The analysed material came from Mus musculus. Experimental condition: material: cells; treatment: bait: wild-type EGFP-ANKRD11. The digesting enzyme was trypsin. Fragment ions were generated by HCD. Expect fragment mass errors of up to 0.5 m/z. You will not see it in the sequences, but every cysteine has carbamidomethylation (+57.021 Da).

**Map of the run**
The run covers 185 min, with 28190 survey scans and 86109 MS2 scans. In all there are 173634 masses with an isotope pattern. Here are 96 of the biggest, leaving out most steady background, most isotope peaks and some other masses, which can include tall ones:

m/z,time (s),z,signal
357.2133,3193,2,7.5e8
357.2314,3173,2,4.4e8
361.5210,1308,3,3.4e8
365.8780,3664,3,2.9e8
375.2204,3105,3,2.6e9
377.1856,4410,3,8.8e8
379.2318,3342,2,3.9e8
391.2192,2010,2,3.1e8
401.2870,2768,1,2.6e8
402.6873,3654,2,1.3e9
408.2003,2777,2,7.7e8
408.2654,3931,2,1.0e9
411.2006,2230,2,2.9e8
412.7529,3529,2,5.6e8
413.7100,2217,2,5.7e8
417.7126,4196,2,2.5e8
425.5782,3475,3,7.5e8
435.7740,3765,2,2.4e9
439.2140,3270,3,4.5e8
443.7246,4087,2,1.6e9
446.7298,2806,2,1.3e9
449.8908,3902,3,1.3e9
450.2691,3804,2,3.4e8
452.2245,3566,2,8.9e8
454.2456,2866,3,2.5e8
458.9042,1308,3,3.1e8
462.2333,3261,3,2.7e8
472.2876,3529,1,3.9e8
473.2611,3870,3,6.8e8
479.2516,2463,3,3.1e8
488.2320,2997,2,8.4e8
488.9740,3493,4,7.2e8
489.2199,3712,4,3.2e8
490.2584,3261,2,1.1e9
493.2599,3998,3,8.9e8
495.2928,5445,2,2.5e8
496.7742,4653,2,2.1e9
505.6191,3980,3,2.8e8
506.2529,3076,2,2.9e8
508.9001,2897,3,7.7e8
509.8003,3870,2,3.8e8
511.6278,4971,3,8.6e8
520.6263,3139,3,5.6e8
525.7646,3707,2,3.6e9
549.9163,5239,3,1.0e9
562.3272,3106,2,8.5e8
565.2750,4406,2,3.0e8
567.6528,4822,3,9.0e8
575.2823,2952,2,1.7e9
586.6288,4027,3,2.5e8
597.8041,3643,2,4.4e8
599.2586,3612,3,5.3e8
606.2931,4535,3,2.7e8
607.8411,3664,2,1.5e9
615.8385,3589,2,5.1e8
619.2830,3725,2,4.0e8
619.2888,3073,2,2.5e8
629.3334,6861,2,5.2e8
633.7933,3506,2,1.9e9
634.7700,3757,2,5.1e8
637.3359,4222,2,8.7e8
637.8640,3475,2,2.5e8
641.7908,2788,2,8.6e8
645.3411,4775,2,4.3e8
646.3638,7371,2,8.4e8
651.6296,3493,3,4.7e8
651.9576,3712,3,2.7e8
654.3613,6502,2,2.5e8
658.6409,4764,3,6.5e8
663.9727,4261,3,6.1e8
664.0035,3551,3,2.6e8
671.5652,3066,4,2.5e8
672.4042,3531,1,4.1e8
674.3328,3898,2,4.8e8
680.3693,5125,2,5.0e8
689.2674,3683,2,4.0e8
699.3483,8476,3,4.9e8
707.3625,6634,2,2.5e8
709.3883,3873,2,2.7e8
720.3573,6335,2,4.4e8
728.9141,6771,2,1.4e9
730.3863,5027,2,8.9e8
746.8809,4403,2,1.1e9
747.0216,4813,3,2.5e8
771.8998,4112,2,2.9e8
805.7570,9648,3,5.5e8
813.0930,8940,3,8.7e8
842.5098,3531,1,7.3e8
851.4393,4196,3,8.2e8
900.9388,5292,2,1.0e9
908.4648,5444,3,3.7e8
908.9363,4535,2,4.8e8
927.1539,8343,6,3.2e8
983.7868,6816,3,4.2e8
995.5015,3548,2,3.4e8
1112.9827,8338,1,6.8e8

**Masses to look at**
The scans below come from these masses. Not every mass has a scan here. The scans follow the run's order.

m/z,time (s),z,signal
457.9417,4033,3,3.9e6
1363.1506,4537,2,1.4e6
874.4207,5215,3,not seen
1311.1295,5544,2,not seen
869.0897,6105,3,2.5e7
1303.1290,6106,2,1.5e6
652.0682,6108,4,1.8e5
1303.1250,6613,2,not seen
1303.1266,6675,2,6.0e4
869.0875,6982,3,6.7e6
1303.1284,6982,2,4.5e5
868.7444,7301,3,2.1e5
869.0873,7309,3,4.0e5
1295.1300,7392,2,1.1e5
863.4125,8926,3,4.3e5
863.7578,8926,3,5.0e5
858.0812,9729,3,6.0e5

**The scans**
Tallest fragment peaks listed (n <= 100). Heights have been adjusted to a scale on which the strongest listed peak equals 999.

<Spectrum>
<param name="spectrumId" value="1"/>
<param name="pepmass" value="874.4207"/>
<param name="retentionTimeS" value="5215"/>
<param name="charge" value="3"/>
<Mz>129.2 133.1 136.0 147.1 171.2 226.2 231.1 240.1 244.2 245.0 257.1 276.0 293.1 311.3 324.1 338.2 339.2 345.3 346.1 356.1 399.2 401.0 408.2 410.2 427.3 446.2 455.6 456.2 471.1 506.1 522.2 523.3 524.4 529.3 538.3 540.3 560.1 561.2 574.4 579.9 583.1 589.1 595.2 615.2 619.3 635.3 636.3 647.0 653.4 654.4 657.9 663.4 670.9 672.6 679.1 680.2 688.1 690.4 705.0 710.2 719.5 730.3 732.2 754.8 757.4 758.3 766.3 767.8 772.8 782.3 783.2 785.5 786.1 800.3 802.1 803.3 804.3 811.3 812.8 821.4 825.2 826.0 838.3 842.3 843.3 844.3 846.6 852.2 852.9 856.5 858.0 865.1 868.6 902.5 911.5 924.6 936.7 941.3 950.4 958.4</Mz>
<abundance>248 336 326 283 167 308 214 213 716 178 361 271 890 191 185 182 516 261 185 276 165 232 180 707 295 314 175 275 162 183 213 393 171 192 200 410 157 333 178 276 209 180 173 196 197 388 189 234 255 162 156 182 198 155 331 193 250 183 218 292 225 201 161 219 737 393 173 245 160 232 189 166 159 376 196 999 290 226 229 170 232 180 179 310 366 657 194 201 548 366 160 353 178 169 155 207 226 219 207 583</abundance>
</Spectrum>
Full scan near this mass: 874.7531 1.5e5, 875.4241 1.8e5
Best hit: QQVALLM[Oxidation]QM[Oxidation]TAEESANSPVDTTPK [high]
Peak annotations:
m/z 147.1: y1
m/z 226.2: y2-18
m/z 244.2: y2
m/z 257.1: b2
m/z 338.2: b3-18
m/z 339.2: b3-17
m/z 345.3: y3
m/z 356.1: b3
m/z 427.3: b4
m/z 446.2: y4
m/z 523.3: b5-17
m/z 524.4: b5-17 isotope
m/z 540.3: b5
m/z 561.2: y5
m/z 635.3: b6-18
m/z 653.4: b6
m/z 757.4: y7
m/z 758.3: y7 isotope
m/z 800.3: b7
m/z 844.3: y8
m/z 911.5: y17(2+) or b8-17
m/z 958.4: y9

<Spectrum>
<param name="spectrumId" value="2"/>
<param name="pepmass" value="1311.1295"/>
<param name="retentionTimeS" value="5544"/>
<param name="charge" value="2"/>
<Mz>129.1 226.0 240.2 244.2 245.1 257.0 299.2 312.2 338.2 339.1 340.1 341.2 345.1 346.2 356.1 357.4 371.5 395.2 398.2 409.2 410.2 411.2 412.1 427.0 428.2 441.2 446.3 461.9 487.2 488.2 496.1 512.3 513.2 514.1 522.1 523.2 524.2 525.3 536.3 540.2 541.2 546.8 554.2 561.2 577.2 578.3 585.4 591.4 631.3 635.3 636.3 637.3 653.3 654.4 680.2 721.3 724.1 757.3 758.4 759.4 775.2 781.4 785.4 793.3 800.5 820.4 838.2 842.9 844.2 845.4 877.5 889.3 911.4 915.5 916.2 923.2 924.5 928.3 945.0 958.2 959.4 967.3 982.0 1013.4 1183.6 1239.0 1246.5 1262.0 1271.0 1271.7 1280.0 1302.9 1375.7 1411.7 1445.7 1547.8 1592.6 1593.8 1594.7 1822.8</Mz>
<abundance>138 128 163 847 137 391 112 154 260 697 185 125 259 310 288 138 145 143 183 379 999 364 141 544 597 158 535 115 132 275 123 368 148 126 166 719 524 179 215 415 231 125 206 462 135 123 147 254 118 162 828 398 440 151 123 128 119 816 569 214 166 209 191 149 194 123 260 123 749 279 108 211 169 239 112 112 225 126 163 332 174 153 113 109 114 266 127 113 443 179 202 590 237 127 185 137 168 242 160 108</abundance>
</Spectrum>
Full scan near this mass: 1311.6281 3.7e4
Same neutral mass as scan 1, at another charge, but 5 min later. Recurring here: scan 1's b7, y2, y3, y4, y5, y7, y8 and y9.
Best hit: QQVALLM[Oxidation]QM[Oxidation]TAEESANSPVDTTPK [high]
Peak annotations:
m/z 129.1: y1-18
m/z 226.0: y2-18
m/z 244.2: y2
m/z 257.0: b2
m/z 338.2: b3-18
m/z 339.1: b3-17
m/z 345.1: y3
m/z 356.1: b3
m/z 409.2: b4-18
m/z 410.2: b4-17
m/z 411.2: b4-17 isotope
m/z 427.0: b4
m/z 446.3: y4
m/z 512.3: a5
m/z 522.1: b5-18
m/z 523.2: b5-17
m/z 540.2: b5
m/z 561.2: y5
m/z 635.3: b6-18
m/z 636.3: b6-17
m/z 637.3: b6-17 isotope
m/z 653.3: b6
m/z 654.4: b6 isotope
m/z 757.3: y7
m/z 800.5: b7
m/z 844.2: y8
m/z 845.4: y8 isotope
m/z 911.4: b8-17 or y17(2+)
m/z 928.3: b8
m/z 958.2: y9
m/z 959.4: y9 isotope
m/z 1302.9: precursor-17(2+)
m/z 1445.7: y14
m/z 1592.6: b14

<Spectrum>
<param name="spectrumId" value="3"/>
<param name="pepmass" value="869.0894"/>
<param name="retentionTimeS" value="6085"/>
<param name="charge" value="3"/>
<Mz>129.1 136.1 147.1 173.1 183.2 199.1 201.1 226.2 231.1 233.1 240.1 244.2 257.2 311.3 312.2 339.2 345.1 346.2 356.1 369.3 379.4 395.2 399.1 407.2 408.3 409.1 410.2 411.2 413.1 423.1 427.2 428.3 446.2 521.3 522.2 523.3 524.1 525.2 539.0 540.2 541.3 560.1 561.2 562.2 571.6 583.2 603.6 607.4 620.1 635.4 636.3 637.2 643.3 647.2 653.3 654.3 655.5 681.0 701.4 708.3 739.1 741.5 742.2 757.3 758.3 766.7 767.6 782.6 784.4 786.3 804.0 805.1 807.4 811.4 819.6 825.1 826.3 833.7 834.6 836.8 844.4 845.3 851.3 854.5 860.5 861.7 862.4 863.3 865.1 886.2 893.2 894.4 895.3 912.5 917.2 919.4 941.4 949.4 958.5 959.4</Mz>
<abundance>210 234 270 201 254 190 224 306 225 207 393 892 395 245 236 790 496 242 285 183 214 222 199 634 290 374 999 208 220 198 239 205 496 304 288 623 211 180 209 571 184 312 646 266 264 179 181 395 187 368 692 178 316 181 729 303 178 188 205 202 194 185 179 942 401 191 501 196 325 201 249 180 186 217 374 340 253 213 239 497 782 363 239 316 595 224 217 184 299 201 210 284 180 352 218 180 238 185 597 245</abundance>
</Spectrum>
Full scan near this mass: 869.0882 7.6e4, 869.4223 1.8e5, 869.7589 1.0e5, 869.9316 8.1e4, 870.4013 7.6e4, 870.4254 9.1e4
Against scan 1, this peptide measures about 15.99 Da lighter. The peaks in common include that scan's y1, y2, y3, y4, y5, y7, y8 and y9. Shifted by that mass: scan 1's b7 to 784.4.
Best hit: QQVALLMQM[Oxidation]TAEESANSPVDTTPK [high]
Peak annotations:
m/z 147.1: y1
m/z 226.2: y2-18
m/z 244.2: y2
m/z 257.2: b2
m/z 345.1: y3
m/z 356.1: b3
m/z 427.2: b4
m/z 446.2: y4
m/z 540.2: b5
m/z 541.3: b5 isotope
m/z 561.2: y5
m/z 562.2: y5 isotope
m/z 653.3: b6
m/z 654.3: b6 isotope
m/z 681.0: b12(2+)
m/z 757.3: y7
m/z 758.3: y7 isotope
m/z 784.4: b7
m/z 844.4: y8
m/z 845.3: y8 isotope
m/z 912.5: b8
m/z 941.4: y9-17
m/z 958.5: y9
m/z 959.4: y9 isotope

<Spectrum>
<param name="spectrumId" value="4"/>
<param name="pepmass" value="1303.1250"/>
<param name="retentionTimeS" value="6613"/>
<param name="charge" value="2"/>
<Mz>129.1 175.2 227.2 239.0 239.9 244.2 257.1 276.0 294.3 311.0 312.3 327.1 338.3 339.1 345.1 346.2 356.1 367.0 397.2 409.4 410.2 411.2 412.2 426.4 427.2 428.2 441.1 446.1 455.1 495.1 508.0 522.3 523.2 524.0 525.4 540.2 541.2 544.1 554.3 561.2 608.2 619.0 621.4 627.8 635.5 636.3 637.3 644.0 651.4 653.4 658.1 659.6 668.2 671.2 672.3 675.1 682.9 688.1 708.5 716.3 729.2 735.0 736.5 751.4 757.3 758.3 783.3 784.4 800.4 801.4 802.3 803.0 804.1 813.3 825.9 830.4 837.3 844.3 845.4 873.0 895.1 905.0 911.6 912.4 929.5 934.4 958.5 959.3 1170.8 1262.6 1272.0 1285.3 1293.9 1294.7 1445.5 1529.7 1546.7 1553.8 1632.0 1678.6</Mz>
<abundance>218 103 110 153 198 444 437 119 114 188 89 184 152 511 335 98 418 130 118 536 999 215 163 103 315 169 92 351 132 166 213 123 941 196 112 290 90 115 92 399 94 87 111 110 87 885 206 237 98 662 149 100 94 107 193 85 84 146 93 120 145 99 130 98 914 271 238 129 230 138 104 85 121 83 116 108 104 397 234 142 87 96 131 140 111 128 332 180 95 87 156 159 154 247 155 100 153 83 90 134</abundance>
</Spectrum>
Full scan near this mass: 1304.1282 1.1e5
Same neutral mass as scan 3, at another charge, but 9 min later. The peaks in common include that scan's b8, y2, y3, y4, y5, y7, y8 and y9.
Best hit: QQVALLMQM[Oxidation]TAEESANSPVDTTPK [medium]; else QQVALLM[Oxidation]QMTAEESANSPVDTTPK [very low]
Too few site-determining ions to place the modification firmly.
Peak annotations, assuming the first:
m/z 239.0: b2-18
m/z 239.9: b2-17
m/z 244.2: y2
m/z 257.1: b2
m/z 327.1: y3-18
m/z 339.1: b3-17
m/z 345.1: y3
m/z 356.1: b3
m/z 410.2: b4-17
m/z 411.2: b4-17 isotope
m/z 427.2: b4
m/z 446.1: y4
m/z 522.3: b5-18
m/z 523.2: b5-17
m/z 524.0: b5-17 isotope
m/z 540.2: b5
m/z 541.2: b5 isotope
m/z 544.1: y5-17
m/z 561.2: y5
m/z 636.3: b6-17
m/z 637.3: b6-17 isotope
m/z 653.4: b6
m/z 757.3: y7
m/z 758.3: y7 isotope
m/z 844.3: y8
m/z 845.4: y8 isotope
m/z 911.6: y17(2+)
m/z 912.4: b8
m/z 958.5: y9
m/z 959.3: y9 isotope
m/z 1445.5: y14
m/z 1546.7: y15

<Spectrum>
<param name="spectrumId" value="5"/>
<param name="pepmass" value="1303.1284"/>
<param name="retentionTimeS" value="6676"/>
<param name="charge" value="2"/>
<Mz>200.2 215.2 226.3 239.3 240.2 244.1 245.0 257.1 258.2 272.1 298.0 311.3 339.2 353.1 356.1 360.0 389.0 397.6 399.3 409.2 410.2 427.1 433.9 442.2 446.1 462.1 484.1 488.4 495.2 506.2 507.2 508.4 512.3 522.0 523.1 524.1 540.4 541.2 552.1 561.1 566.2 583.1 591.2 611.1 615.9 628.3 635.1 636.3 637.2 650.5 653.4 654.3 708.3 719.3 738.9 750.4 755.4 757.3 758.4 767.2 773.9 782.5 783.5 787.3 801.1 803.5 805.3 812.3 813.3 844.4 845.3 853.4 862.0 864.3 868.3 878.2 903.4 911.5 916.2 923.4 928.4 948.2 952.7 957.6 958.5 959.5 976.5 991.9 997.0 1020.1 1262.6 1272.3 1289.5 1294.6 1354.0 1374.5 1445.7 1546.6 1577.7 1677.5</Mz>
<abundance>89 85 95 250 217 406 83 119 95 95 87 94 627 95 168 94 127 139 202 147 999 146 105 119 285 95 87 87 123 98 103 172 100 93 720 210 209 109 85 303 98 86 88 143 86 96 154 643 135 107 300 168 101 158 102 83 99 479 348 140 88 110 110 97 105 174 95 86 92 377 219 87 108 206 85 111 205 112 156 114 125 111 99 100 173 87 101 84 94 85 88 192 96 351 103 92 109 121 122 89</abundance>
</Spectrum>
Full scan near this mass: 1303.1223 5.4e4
The same neutral mass as scan 3, at another charge, but 10 min later. A modification may sit on another residue here, which would move the fragments between the two sites. Recurring here: that scan's b5, b6, y2, y4, y5, y7, y8 and y9.
Best hit: QQVALLM[Oxidation]QMTAEESANSPVDTTPK [high]
Peak annotations:
m/z 244.1: y2
m/z 257.1: b2
m/z 339.2: b3-17
m/z 356.1: b3
m/z 409.2: b4-18
m/z 410.2: b4-17
m/z 427.1: b4
m/z 446.1: y4
m/z 512.3: a5
m/z 523.1: b5-17
m/z 524.1: b5-17 isotope
m/z 540.4: b5
m/z 561.1: y5
m/z 636.3: b6-17
m/z 637.2: b6-17 isotope
m/z 653.4: b6
m/z 654.3: b6 isotope
m/z 757.3: y7
m/z 773.9: y15(2+)
m/z 782.5: b7-18
m/z 783.5: b7-17
m/z 844.4: y8
m/z 845.3: y8 isotope
m/z 903.4: y17(2+)
m/z 911.5: b8-17
m/z 928.4: b8
m/z 958.5: y9
m/z 959.5: y9 isotope
m/z 1294.6: precursor-18(2+)
m/z 1374.5: y13
m/z 1445.7: y14
m/z 1546.6: y15

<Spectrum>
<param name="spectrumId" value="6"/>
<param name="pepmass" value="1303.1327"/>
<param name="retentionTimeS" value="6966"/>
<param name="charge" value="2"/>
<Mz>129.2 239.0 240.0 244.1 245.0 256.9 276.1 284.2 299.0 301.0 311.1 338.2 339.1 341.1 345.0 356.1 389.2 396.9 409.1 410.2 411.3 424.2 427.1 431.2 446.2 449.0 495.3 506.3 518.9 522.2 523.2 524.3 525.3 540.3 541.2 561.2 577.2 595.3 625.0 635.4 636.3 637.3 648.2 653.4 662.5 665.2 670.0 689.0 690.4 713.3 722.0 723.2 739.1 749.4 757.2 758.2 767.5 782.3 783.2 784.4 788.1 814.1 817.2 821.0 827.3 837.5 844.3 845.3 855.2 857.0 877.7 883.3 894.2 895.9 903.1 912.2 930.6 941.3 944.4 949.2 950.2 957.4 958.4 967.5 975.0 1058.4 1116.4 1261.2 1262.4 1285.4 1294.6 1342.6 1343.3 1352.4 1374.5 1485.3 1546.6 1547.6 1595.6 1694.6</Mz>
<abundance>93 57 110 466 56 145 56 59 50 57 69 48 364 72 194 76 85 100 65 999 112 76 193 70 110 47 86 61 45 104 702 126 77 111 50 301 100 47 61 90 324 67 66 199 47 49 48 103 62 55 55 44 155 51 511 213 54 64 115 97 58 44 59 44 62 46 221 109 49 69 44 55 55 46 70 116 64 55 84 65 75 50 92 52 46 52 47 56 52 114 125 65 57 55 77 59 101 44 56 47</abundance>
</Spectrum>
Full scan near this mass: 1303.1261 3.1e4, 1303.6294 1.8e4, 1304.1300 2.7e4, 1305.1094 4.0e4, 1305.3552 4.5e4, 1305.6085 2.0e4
The same neutral mass as scan 3, at another charge, but 15 min later. Shared peaks include scan 3's b8, y2, y3, y4, y5, y7, y8 and y9.
Best hit: QQVALLMQM[Oxidation]TAEESANSPVDTTPK [fairly high]
Peak annotations:
m/z 239.0: b2-18
m/z 240.0: b2-17
m/z 244.1: y2
m/z 256.9: b2
m/z 338.2: b3-18
m/z 339.1: b3-17
m/z 345.0: y3
m/z 356.1: b3
m/z 409.1: b4-18
m/z 410.2: b4-17
m/z 411.3: b4-17 isotope
m/z 427.1: b4
m/z 446.2: y4
m/z 522.2: b5-18
m/z 523.2: b5-17
m/z 524.3: b5-17 isotope
m/z 540.3: b5
m/z 541.2: b5 isotope
m/z 561.2: y5
m/z 635.4: b6-18
m/z 636.3: b6-17
m/z 637.3: b6-17 isotope
m/z 653.4: b6
m/z 723.2: y14(2+)
m/z 757.2: y7
m/z 758.2: y7 isotope
m/z 767.5: b7-17
m/z 827.3: y8-17
m/z 844.3: y8
m/z 845.3: y8 isotope
m/z 912.2: b8
m/z 941.3: y9-17
m/z 958.4: y9
m/z 1116.4: y11
m/z 1342.6: b12-18
m/z 1374.5: y13
m/z 1546.6: y15
m/z 1547.6: y15 isotope

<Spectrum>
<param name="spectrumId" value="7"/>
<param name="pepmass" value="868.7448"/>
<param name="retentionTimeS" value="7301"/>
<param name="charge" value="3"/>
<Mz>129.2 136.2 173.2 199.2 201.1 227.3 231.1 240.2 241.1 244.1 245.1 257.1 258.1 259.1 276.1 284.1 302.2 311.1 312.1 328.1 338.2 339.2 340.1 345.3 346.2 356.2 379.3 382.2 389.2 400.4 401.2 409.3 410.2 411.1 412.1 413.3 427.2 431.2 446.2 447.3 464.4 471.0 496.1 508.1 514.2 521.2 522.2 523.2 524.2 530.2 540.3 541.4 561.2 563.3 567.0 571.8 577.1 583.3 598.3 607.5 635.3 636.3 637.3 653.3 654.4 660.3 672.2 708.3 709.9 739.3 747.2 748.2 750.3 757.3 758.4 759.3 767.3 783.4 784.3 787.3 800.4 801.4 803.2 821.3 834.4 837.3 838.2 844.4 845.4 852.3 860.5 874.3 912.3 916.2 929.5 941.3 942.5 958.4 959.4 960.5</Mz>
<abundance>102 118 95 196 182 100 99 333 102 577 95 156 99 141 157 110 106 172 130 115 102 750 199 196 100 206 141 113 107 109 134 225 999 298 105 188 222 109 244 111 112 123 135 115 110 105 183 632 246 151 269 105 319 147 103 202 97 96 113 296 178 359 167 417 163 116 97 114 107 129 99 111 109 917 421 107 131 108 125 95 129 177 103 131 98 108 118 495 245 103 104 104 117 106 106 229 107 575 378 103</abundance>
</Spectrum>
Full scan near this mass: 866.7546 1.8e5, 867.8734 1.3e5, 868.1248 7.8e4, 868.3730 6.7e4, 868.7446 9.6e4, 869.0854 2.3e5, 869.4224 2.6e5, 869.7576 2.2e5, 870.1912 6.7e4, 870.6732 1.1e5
Against scan 5, this peptide measures about 1.03 Da lighter. The peaks in common include that scan's y2, y4, y5, y7, y8 and y9.
Best hit: [Gln->pyro-Glu]-QQVALLM[Oxidation]QM[Oxidation]TAEESANSPVDTTPK [high]
Peak annotations:
m/z 240.2: b2
m/z 244.1: y2
m/z 311.1: a3
m/z 328.1: y3-17
m/z 339.2: b3
m/z 345.3: y3
m/z 410.2: b4
m/z 411.1: b4 isotope
m/z 446.2: y4
m/z 523.2: b5
m/z 524.2: b5 isotope
m/z 561.2: y5
m/z 636.3: b6
m/z 637.3: b6 isotope
m/z 660.3: y6
m/z 757.3: y7
m/z 758.4: y7 isotope
m/z 783.4: b7
m/z 844.4: y8
m/z 845.4: y8 isotope
m/z 958.4: y9
m/z 959.4: y9 isotope

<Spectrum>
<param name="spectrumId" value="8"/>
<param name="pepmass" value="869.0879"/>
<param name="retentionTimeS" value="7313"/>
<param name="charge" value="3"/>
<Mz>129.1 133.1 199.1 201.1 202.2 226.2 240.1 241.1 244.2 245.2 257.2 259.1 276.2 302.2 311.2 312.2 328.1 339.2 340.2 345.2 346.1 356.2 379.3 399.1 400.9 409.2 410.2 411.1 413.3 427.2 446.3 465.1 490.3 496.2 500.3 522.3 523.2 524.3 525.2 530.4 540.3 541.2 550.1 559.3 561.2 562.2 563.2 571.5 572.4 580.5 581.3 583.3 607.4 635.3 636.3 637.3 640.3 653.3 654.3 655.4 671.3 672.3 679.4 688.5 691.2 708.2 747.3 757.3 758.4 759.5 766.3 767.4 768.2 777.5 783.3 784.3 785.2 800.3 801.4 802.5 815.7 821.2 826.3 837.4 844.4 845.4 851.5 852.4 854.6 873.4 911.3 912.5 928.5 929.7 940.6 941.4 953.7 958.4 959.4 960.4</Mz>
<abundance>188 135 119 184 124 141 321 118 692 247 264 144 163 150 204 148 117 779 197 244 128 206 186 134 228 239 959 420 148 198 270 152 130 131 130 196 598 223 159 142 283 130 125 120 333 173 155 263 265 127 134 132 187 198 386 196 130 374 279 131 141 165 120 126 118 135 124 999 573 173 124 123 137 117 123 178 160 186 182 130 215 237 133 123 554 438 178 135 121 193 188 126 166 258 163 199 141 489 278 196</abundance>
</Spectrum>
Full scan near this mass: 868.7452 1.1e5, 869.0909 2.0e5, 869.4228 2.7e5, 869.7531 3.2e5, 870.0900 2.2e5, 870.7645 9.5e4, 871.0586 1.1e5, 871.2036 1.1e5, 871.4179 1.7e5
Same neutral mass as scan 5, in a different charge state, but 11 min later. A modification may sit on another residue here, which would move the fragments between the two sites. The peaks in common include that scan's b5, b6, y2, y4, y5, y7, y8 and y9.
Best hit: QQVALLMQM[Oxidation]TAEESANSPVDTTPK [medium]; else QQVALLM[Oxidation]QMTAEESANSPVDTTPK [very low]
Too few site-determining ions to place the modification firmly.
Peak annotations, assuming the first:
m/z 244.2: y2
m/z 257.2: b2
m/z 345.2: y3
m/z 356.2: b3
m/z 409.2: b4-18
m/z 410.2: b4-17
m/z 427.2: b4
m/z 446.3: y4
m/z 522.3: b5-18
m/z 523.2: b5-17
m/z 524.3: b5-17 isotope
m/z 540.3: b5
m/z 541.2: b5 isotope
m/z 561.2: y5
m/z 635.3: b6-18
m/z 636.3: b6-17
m/z 637.3: b6-17 isotope
m/z 653.3: b6
m/z 757.3: y7
m/z 758.4: y7 isotope
m/z 784.3: b7
m/z 826.3: y8-18
m/z 844.4: y8
m/z 911.3: y17(2+)
m/z 941.4: y9-17
m/z 958.4: y9
m/z 959.4: y9 isotope

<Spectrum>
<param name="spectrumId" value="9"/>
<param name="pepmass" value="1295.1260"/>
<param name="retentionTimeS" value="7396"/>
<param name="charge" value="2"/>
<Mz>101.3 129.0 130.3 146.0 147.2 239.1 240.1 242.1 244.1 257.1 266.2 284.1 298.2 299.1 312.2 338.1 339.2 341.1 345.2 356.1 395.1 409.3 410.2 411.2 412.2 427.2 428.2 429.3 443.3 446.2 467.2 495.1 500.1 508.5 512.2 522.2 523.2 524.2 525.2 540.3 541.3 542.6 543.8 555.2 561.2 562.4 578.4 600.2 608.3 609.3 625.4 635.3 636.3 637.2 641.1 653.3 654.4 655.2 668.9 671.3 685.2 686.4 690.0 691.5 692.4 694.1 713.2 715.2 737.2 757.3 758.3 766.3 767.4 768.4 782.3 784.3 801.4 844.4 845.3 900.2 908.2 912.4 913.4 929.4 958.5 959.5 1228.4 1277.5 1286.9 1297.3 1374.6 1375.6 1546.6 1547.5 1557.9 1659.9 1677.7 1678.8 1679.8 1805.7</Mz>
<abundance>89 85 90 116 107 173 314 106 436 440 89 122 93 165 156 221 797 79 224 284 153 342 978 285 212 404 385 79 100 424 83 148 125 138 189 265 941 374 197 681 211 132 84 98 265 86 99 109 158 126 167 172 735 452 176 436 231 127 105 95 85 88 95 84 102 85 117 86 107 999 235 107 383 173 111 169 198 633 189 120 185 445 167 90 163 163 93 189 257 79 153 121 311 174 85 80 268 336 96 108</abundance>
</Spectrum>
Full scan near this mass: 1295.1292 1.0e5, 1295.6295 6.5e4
Relative to scan 5, the neutral mass is about 16.00 Da lighter. Shared peaks include that scan's y2, y4, y5, y7, y8, y9, y13 and y15. Shifted by that mass: that scan's b8 to 912.4.
Best hit: QQVALLMQMTAEESANSPVDTTPK [high]
Peak annotations:
m/z 129.0: y1-18
m/z 239.1: b2-18
m/z 240.1: b2-17
m/z 244.1: y2
m/z 257.1: b2
m/z 338.1: b3-18
m/z 339.2: b3-17
m/z 345.2: y3
m/z 356.1: b3
m/z 410.2: b4-17
m/z 411.2: b4-17 isotope
m/z 427.2: b4
m/z 446.2: y4
m/z 512.2: a5
m/z 522.2: b5-18
m/z 523.2: b5-17
m/z 524.2: b5-17 isotope
m/z 540.3: b5
m/z 541.3: b5 isotope
m/z 561.2: y5
m/z 562.4: y5 isotope
m/z 625.4: a6
m/z 635.3: b6-18
m/z 636.3: b6-17
m/z 653.3: b6
m/z 654.4: b6 isotope
m/z 757.3: y7
m/z 758.3: y7 isotope
m/z 766.3: b7-18
m/z 767.4: b7-17
m/z 768.4: b7-17 isotope
m/z 784.3: b7
m/z 844.4: y8
m/z 845.3: y8 isotope
m/z 912.4: b8
m/z 913.4: b8 isotope
m/z 958.5: y9
m/z 1374.6: y13
m/z 1375.6: y13 isotope
m/z 1546.6: y15
m/z 1547.5: y15 isotope
m/z 1677.7: y16
m/z 1678.8: y16 isotope
m/z 1805.7: y17

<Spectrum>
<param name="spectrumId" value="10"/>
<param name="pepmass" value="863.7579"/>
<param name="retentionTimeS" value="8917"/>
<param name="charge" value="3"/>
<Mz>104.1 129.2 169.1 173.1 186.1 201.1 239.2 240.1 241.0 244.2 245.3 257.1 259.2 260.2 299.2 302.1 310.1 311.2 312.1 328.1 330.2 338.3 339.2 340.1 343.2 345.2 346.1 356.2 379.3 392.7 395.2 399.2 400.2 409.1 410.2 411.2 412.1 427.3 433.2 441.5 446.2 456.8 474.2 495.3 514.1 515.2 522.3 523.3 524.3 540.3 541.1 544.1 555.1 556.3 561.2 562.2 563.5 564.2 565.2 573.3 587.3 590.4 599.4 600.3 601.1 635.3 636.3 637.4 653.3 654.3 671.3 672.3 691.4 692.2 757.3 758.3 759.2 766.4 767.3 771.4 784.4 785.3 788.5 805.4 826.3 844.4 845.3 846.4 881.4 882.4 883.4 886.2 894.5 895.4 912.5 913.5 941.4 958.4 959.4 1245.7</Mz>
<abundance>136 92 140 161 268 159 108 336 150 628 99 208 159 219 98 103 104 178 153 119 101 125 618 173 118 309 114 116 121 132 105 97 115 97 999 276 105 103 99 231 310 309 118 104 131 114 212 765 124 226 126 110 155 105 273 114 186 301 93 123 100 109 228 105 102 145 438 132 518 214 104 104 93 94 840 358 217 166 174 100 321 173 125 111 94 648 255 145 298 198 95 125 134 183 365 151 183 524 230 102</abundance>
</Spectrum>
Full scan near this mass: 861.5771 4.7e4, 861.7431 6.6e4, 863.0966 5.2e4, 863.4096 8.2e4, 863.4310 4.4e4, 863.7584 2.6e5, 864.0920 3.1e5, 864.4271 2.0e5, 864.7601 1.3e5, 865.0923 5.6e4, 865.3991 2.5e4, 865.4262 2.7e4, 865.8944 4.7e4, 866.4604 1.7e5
Same neutral mass as scan 9, at another charge, but 25 min later. Recurring here: that scan's b8, y2, y3, y4, y5, y7, y8 and y9.
Best hit: QQVALLMQMTAEESANSPVDTTPK [high]
Peak annotations:
m/z 104.1: Imm-M
m/z 244.2: y2
m/z 257.1: b2
m/z 328.1: a3 or y3-17
m/z 345.2: y3
m/z 356.2: b3
m/z 379.3: y7(2+)
m/z 399.2: a4
m/z 409.1: b4-18
m/z 427.3: b4
m/z 446.2: y4
m/z 456.8: b8(2+)
m/z 540.3: b5
m/z 561.2: y5
m/z 562.2: y5 isotope
m/z 636.3: b6-17
m/z 637.4: b6-17 isotope
m/z 653.3: b6
m/z 654.3: b6 isotope
m/z 757.3: y7
m/z 758.3: y7 isotope
m/z 766.4: b7-18
m/z 784.4: b7
m/z 785.3: b7 isotope
m/z 844.4: y8
m/z 845.3: y8 isotope
m/z 894.5: y17-18(2+) or b8-18
m/z 895.4: b8-17
m/z 912.5: b8
m/z 913.5: b8 isotope
m/z 941.4: y9-17
m/z 958.4: y9
m/z 959.4: y9 isotope

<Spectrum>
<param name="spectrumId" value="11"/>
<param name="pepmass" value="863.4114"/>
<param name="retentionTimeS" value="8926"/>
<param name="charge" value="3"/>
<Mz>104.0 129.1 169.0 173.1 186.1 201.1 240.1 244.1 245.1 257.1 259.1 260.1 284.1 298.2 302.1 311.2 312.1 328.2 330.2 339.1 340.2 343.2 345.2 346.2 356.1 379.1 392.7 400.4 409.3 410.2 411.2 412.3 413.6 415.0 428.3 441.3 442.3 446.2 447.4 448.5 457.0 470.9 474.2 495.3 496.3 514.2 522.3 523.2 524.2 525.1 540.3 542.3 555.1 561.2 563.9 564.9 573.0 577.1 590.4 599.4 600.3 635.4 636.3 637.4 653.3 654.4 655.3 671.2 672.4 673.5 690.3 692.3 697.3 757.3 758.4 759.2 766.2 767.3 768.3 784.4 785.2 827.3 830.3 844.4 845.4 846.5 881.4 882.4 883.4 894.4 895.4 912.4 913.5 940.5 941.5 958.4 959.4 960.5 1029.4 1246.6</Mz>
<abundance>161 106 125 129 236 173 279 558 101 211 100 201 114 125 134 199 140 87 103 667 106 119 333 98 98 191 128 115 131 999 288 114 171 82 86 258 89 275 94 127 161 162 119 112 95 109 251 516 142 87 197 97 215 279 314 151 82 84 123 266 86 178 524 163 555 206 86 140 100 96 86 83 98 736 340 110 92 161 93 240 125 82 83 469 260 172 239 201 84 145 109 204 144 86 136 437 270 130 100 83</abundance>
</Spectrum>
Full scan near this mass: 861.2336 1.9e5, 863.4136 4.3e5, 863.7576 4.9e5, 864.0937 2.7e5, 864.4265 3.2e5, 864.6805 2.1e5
Relative to scan 7, this peptide measures about 16.00 Da lighter. The peaks in common include that scan's b6, y2, y3, y4, y5, y7, y8 and y9. Moved by the same mass: scan 7's b7 to 767.3.
Best hit: [Gln->pyro-Glu]-QQVALLMQM[Oxidation]TAEESANSPVDTTPK [medium]; else [Gln->pyro-Glu]-QQVALLM[Oxidation]QMTAEESANSPVDTTPK [very low]
Too few site-determining ions to place the modification firmly.
Peak annotations, assuming the first:
m/z 104.0: Imm-M
m/z 129.1: y1-18
m/z 240.1: b2
m/z 244.1: y2
m/z 311.2: a3
m/z 328.2: y3-17
m/z 339.1: b3
m/z 345.2: y3
m/z 410.2: b4
m/z 411.2: b4 isotope
m/z 446.2: y4
m/z 447.4: y4 isotope
m/z 495.3: a5
m/z 523.2: b5
m/z 524.2: b5 isotope
m/z 561.2: y5
m/z 636.3: b6
m/z 637.4: b6 isotope
m/z 757.3: y7
m/z 758.4: y7 isotope
m/z 767.3: b7
m/z 768.3: b7 isotope
m/z 844.4: y8
m/z 845.4: y8 isotope
m/z 940.5: y9-18
m/z 941.5: y9-17
m/z 958.4: y9
m/z 959.4: y9 isotope
m/z 1029.4: y10

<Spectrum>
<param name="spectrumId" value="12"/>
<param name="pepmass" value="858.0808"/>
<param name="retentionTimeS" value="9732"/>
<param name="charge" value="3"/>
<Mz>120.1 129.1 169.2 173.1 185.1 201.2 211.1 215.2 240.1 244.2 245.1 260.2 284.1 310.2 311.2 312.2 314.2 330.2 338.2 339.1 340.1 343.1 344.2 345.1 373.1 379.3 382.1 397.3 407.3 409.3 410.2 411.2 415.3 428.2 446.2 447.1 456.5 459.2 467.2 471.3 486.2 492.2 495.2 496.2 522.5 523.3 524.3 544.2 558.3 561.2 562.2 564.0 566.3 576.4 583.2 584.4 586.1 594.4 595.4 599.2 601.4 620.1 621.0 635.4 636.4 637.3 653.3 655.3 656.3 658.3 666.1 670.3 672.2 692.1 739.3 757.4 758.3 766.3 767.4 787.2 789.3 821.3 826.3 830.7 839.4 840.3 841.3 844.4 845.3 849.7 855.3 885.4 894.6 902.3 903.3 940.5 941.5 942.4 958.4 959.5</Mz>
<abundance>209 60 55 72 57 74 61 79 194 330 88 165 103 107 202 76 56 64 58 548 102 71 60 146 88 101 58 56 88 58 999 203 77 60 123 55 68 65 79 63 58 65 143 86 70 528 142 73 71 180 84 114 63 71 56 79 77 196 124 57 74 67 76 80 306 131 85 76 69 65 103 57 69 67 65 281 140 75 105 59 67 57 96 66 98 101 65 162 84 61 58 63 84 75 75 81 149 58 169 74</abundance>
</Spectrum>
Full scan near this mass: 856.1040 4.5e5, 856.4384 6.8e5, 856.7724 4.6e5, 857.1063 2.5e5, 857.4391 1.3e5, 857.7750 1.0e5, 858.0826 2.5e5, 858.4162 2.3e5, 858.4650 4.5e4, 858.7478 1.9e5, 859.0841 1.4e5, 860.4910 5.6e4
Against scan 9, this peptide measures about 17.02 Da lighter. Recurring here: that scan's y2, y3, y4, y5, y7, y8 and y9. Shifted by that mass: that scan's b2 to 240.1, b3 to 339.1, b4 to 410.2, b5 to 523.3, b6 to 636.4.
Best hit: [Gln->pyro-Glu]-QQVALLMQMTAEESANSPVDTTPK [high]
Peak annotations:
m/z 129.1: y1-18
m/z 240.1: b2
m/z 244.2: y2
m/z 311.2: a3
m/z 339.1: b3
m/z 345.1: y3
m/z 379.3: y7(2+)
m/z 410.2: b4
m/z 411.2: b4 isotope
m/z 428.2: y4-18
m/z 446.2: y4
m/z 495.2: a5
m/z 523.3: b5
m/z 524.3: b5 isotope
m/z 561.2: y5
m/z 562.2: y5 isotope
m/z 636.4: b6
m/z 637.3: b6 isotope
m/z 757.4: y7
m/z 758.3: y7 isotope
m/z 767.4: b7
m/z 839.4: y16(2+)
m/z 844.4: y8
m/z 845.3: y8 isotope
m/z 940.5: y9-18
m/z 941.5: y9-17
m/z 942.4: y9-17 isotope
m/z 958.4: y9
m/z 959.5: y9 isotope

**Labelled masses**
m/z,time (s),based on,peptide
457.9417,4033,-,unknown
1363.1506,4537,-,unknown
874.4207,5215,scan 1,QQVALLM[Oxidation]QM[Oxidation]TAEESANSPVDTTPK
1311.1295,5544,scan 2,QQVALLM[Oxidation]QM[Oxidation]TAEESANSPVDTTPK
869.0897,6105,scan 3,QQVALLMQM[Oxidation]TAEESANSPVDTTPK
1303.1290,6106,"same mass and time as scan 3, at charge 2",QQVALLMQM[Oxidation]TAEESANSPVDTTPK
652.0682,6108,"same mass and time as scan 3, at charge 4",QQVALLMQM[Oxidation]TAEESANSPVDTTPK
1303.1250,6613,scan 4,QQVALLMQM[Oxidation]TAEESANSPVDTTPK (site uncertain)
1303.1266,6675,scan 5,QQVALLM[Oxidation]QMTAEESANSPVDTTPK
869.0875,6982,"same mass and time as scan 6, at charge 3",QQVALLMQM[Oxidation]TAEESANSPVDTTPK
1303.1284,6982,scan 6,QQVALLMQM[Oxidation]TAEESANSPVDTTPK
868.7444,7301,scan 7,[Gln->pyro-Glu]-QQVALLM[Oxidation]QM[Oxidation]TAEESANSPVDTTPK
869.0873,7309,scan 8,QQVALLMQM[Oxidation]TAEESANSPVDTTPK (site uncertain)
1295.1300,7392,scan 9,QQVALLMQMTAEESANSPVDTTPK
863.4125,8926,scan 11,[Gln->pyro-Glu]-QQVALLMQM[Oxidation]TAEESANSPVDTTPK (site uncertain)
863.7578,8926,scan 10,QQVALLMQMTAEESANSPVDTTPK
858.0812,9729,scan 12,[Gln->pyro-Glu]-QQVALLMQMTAEESANSPVDTTPK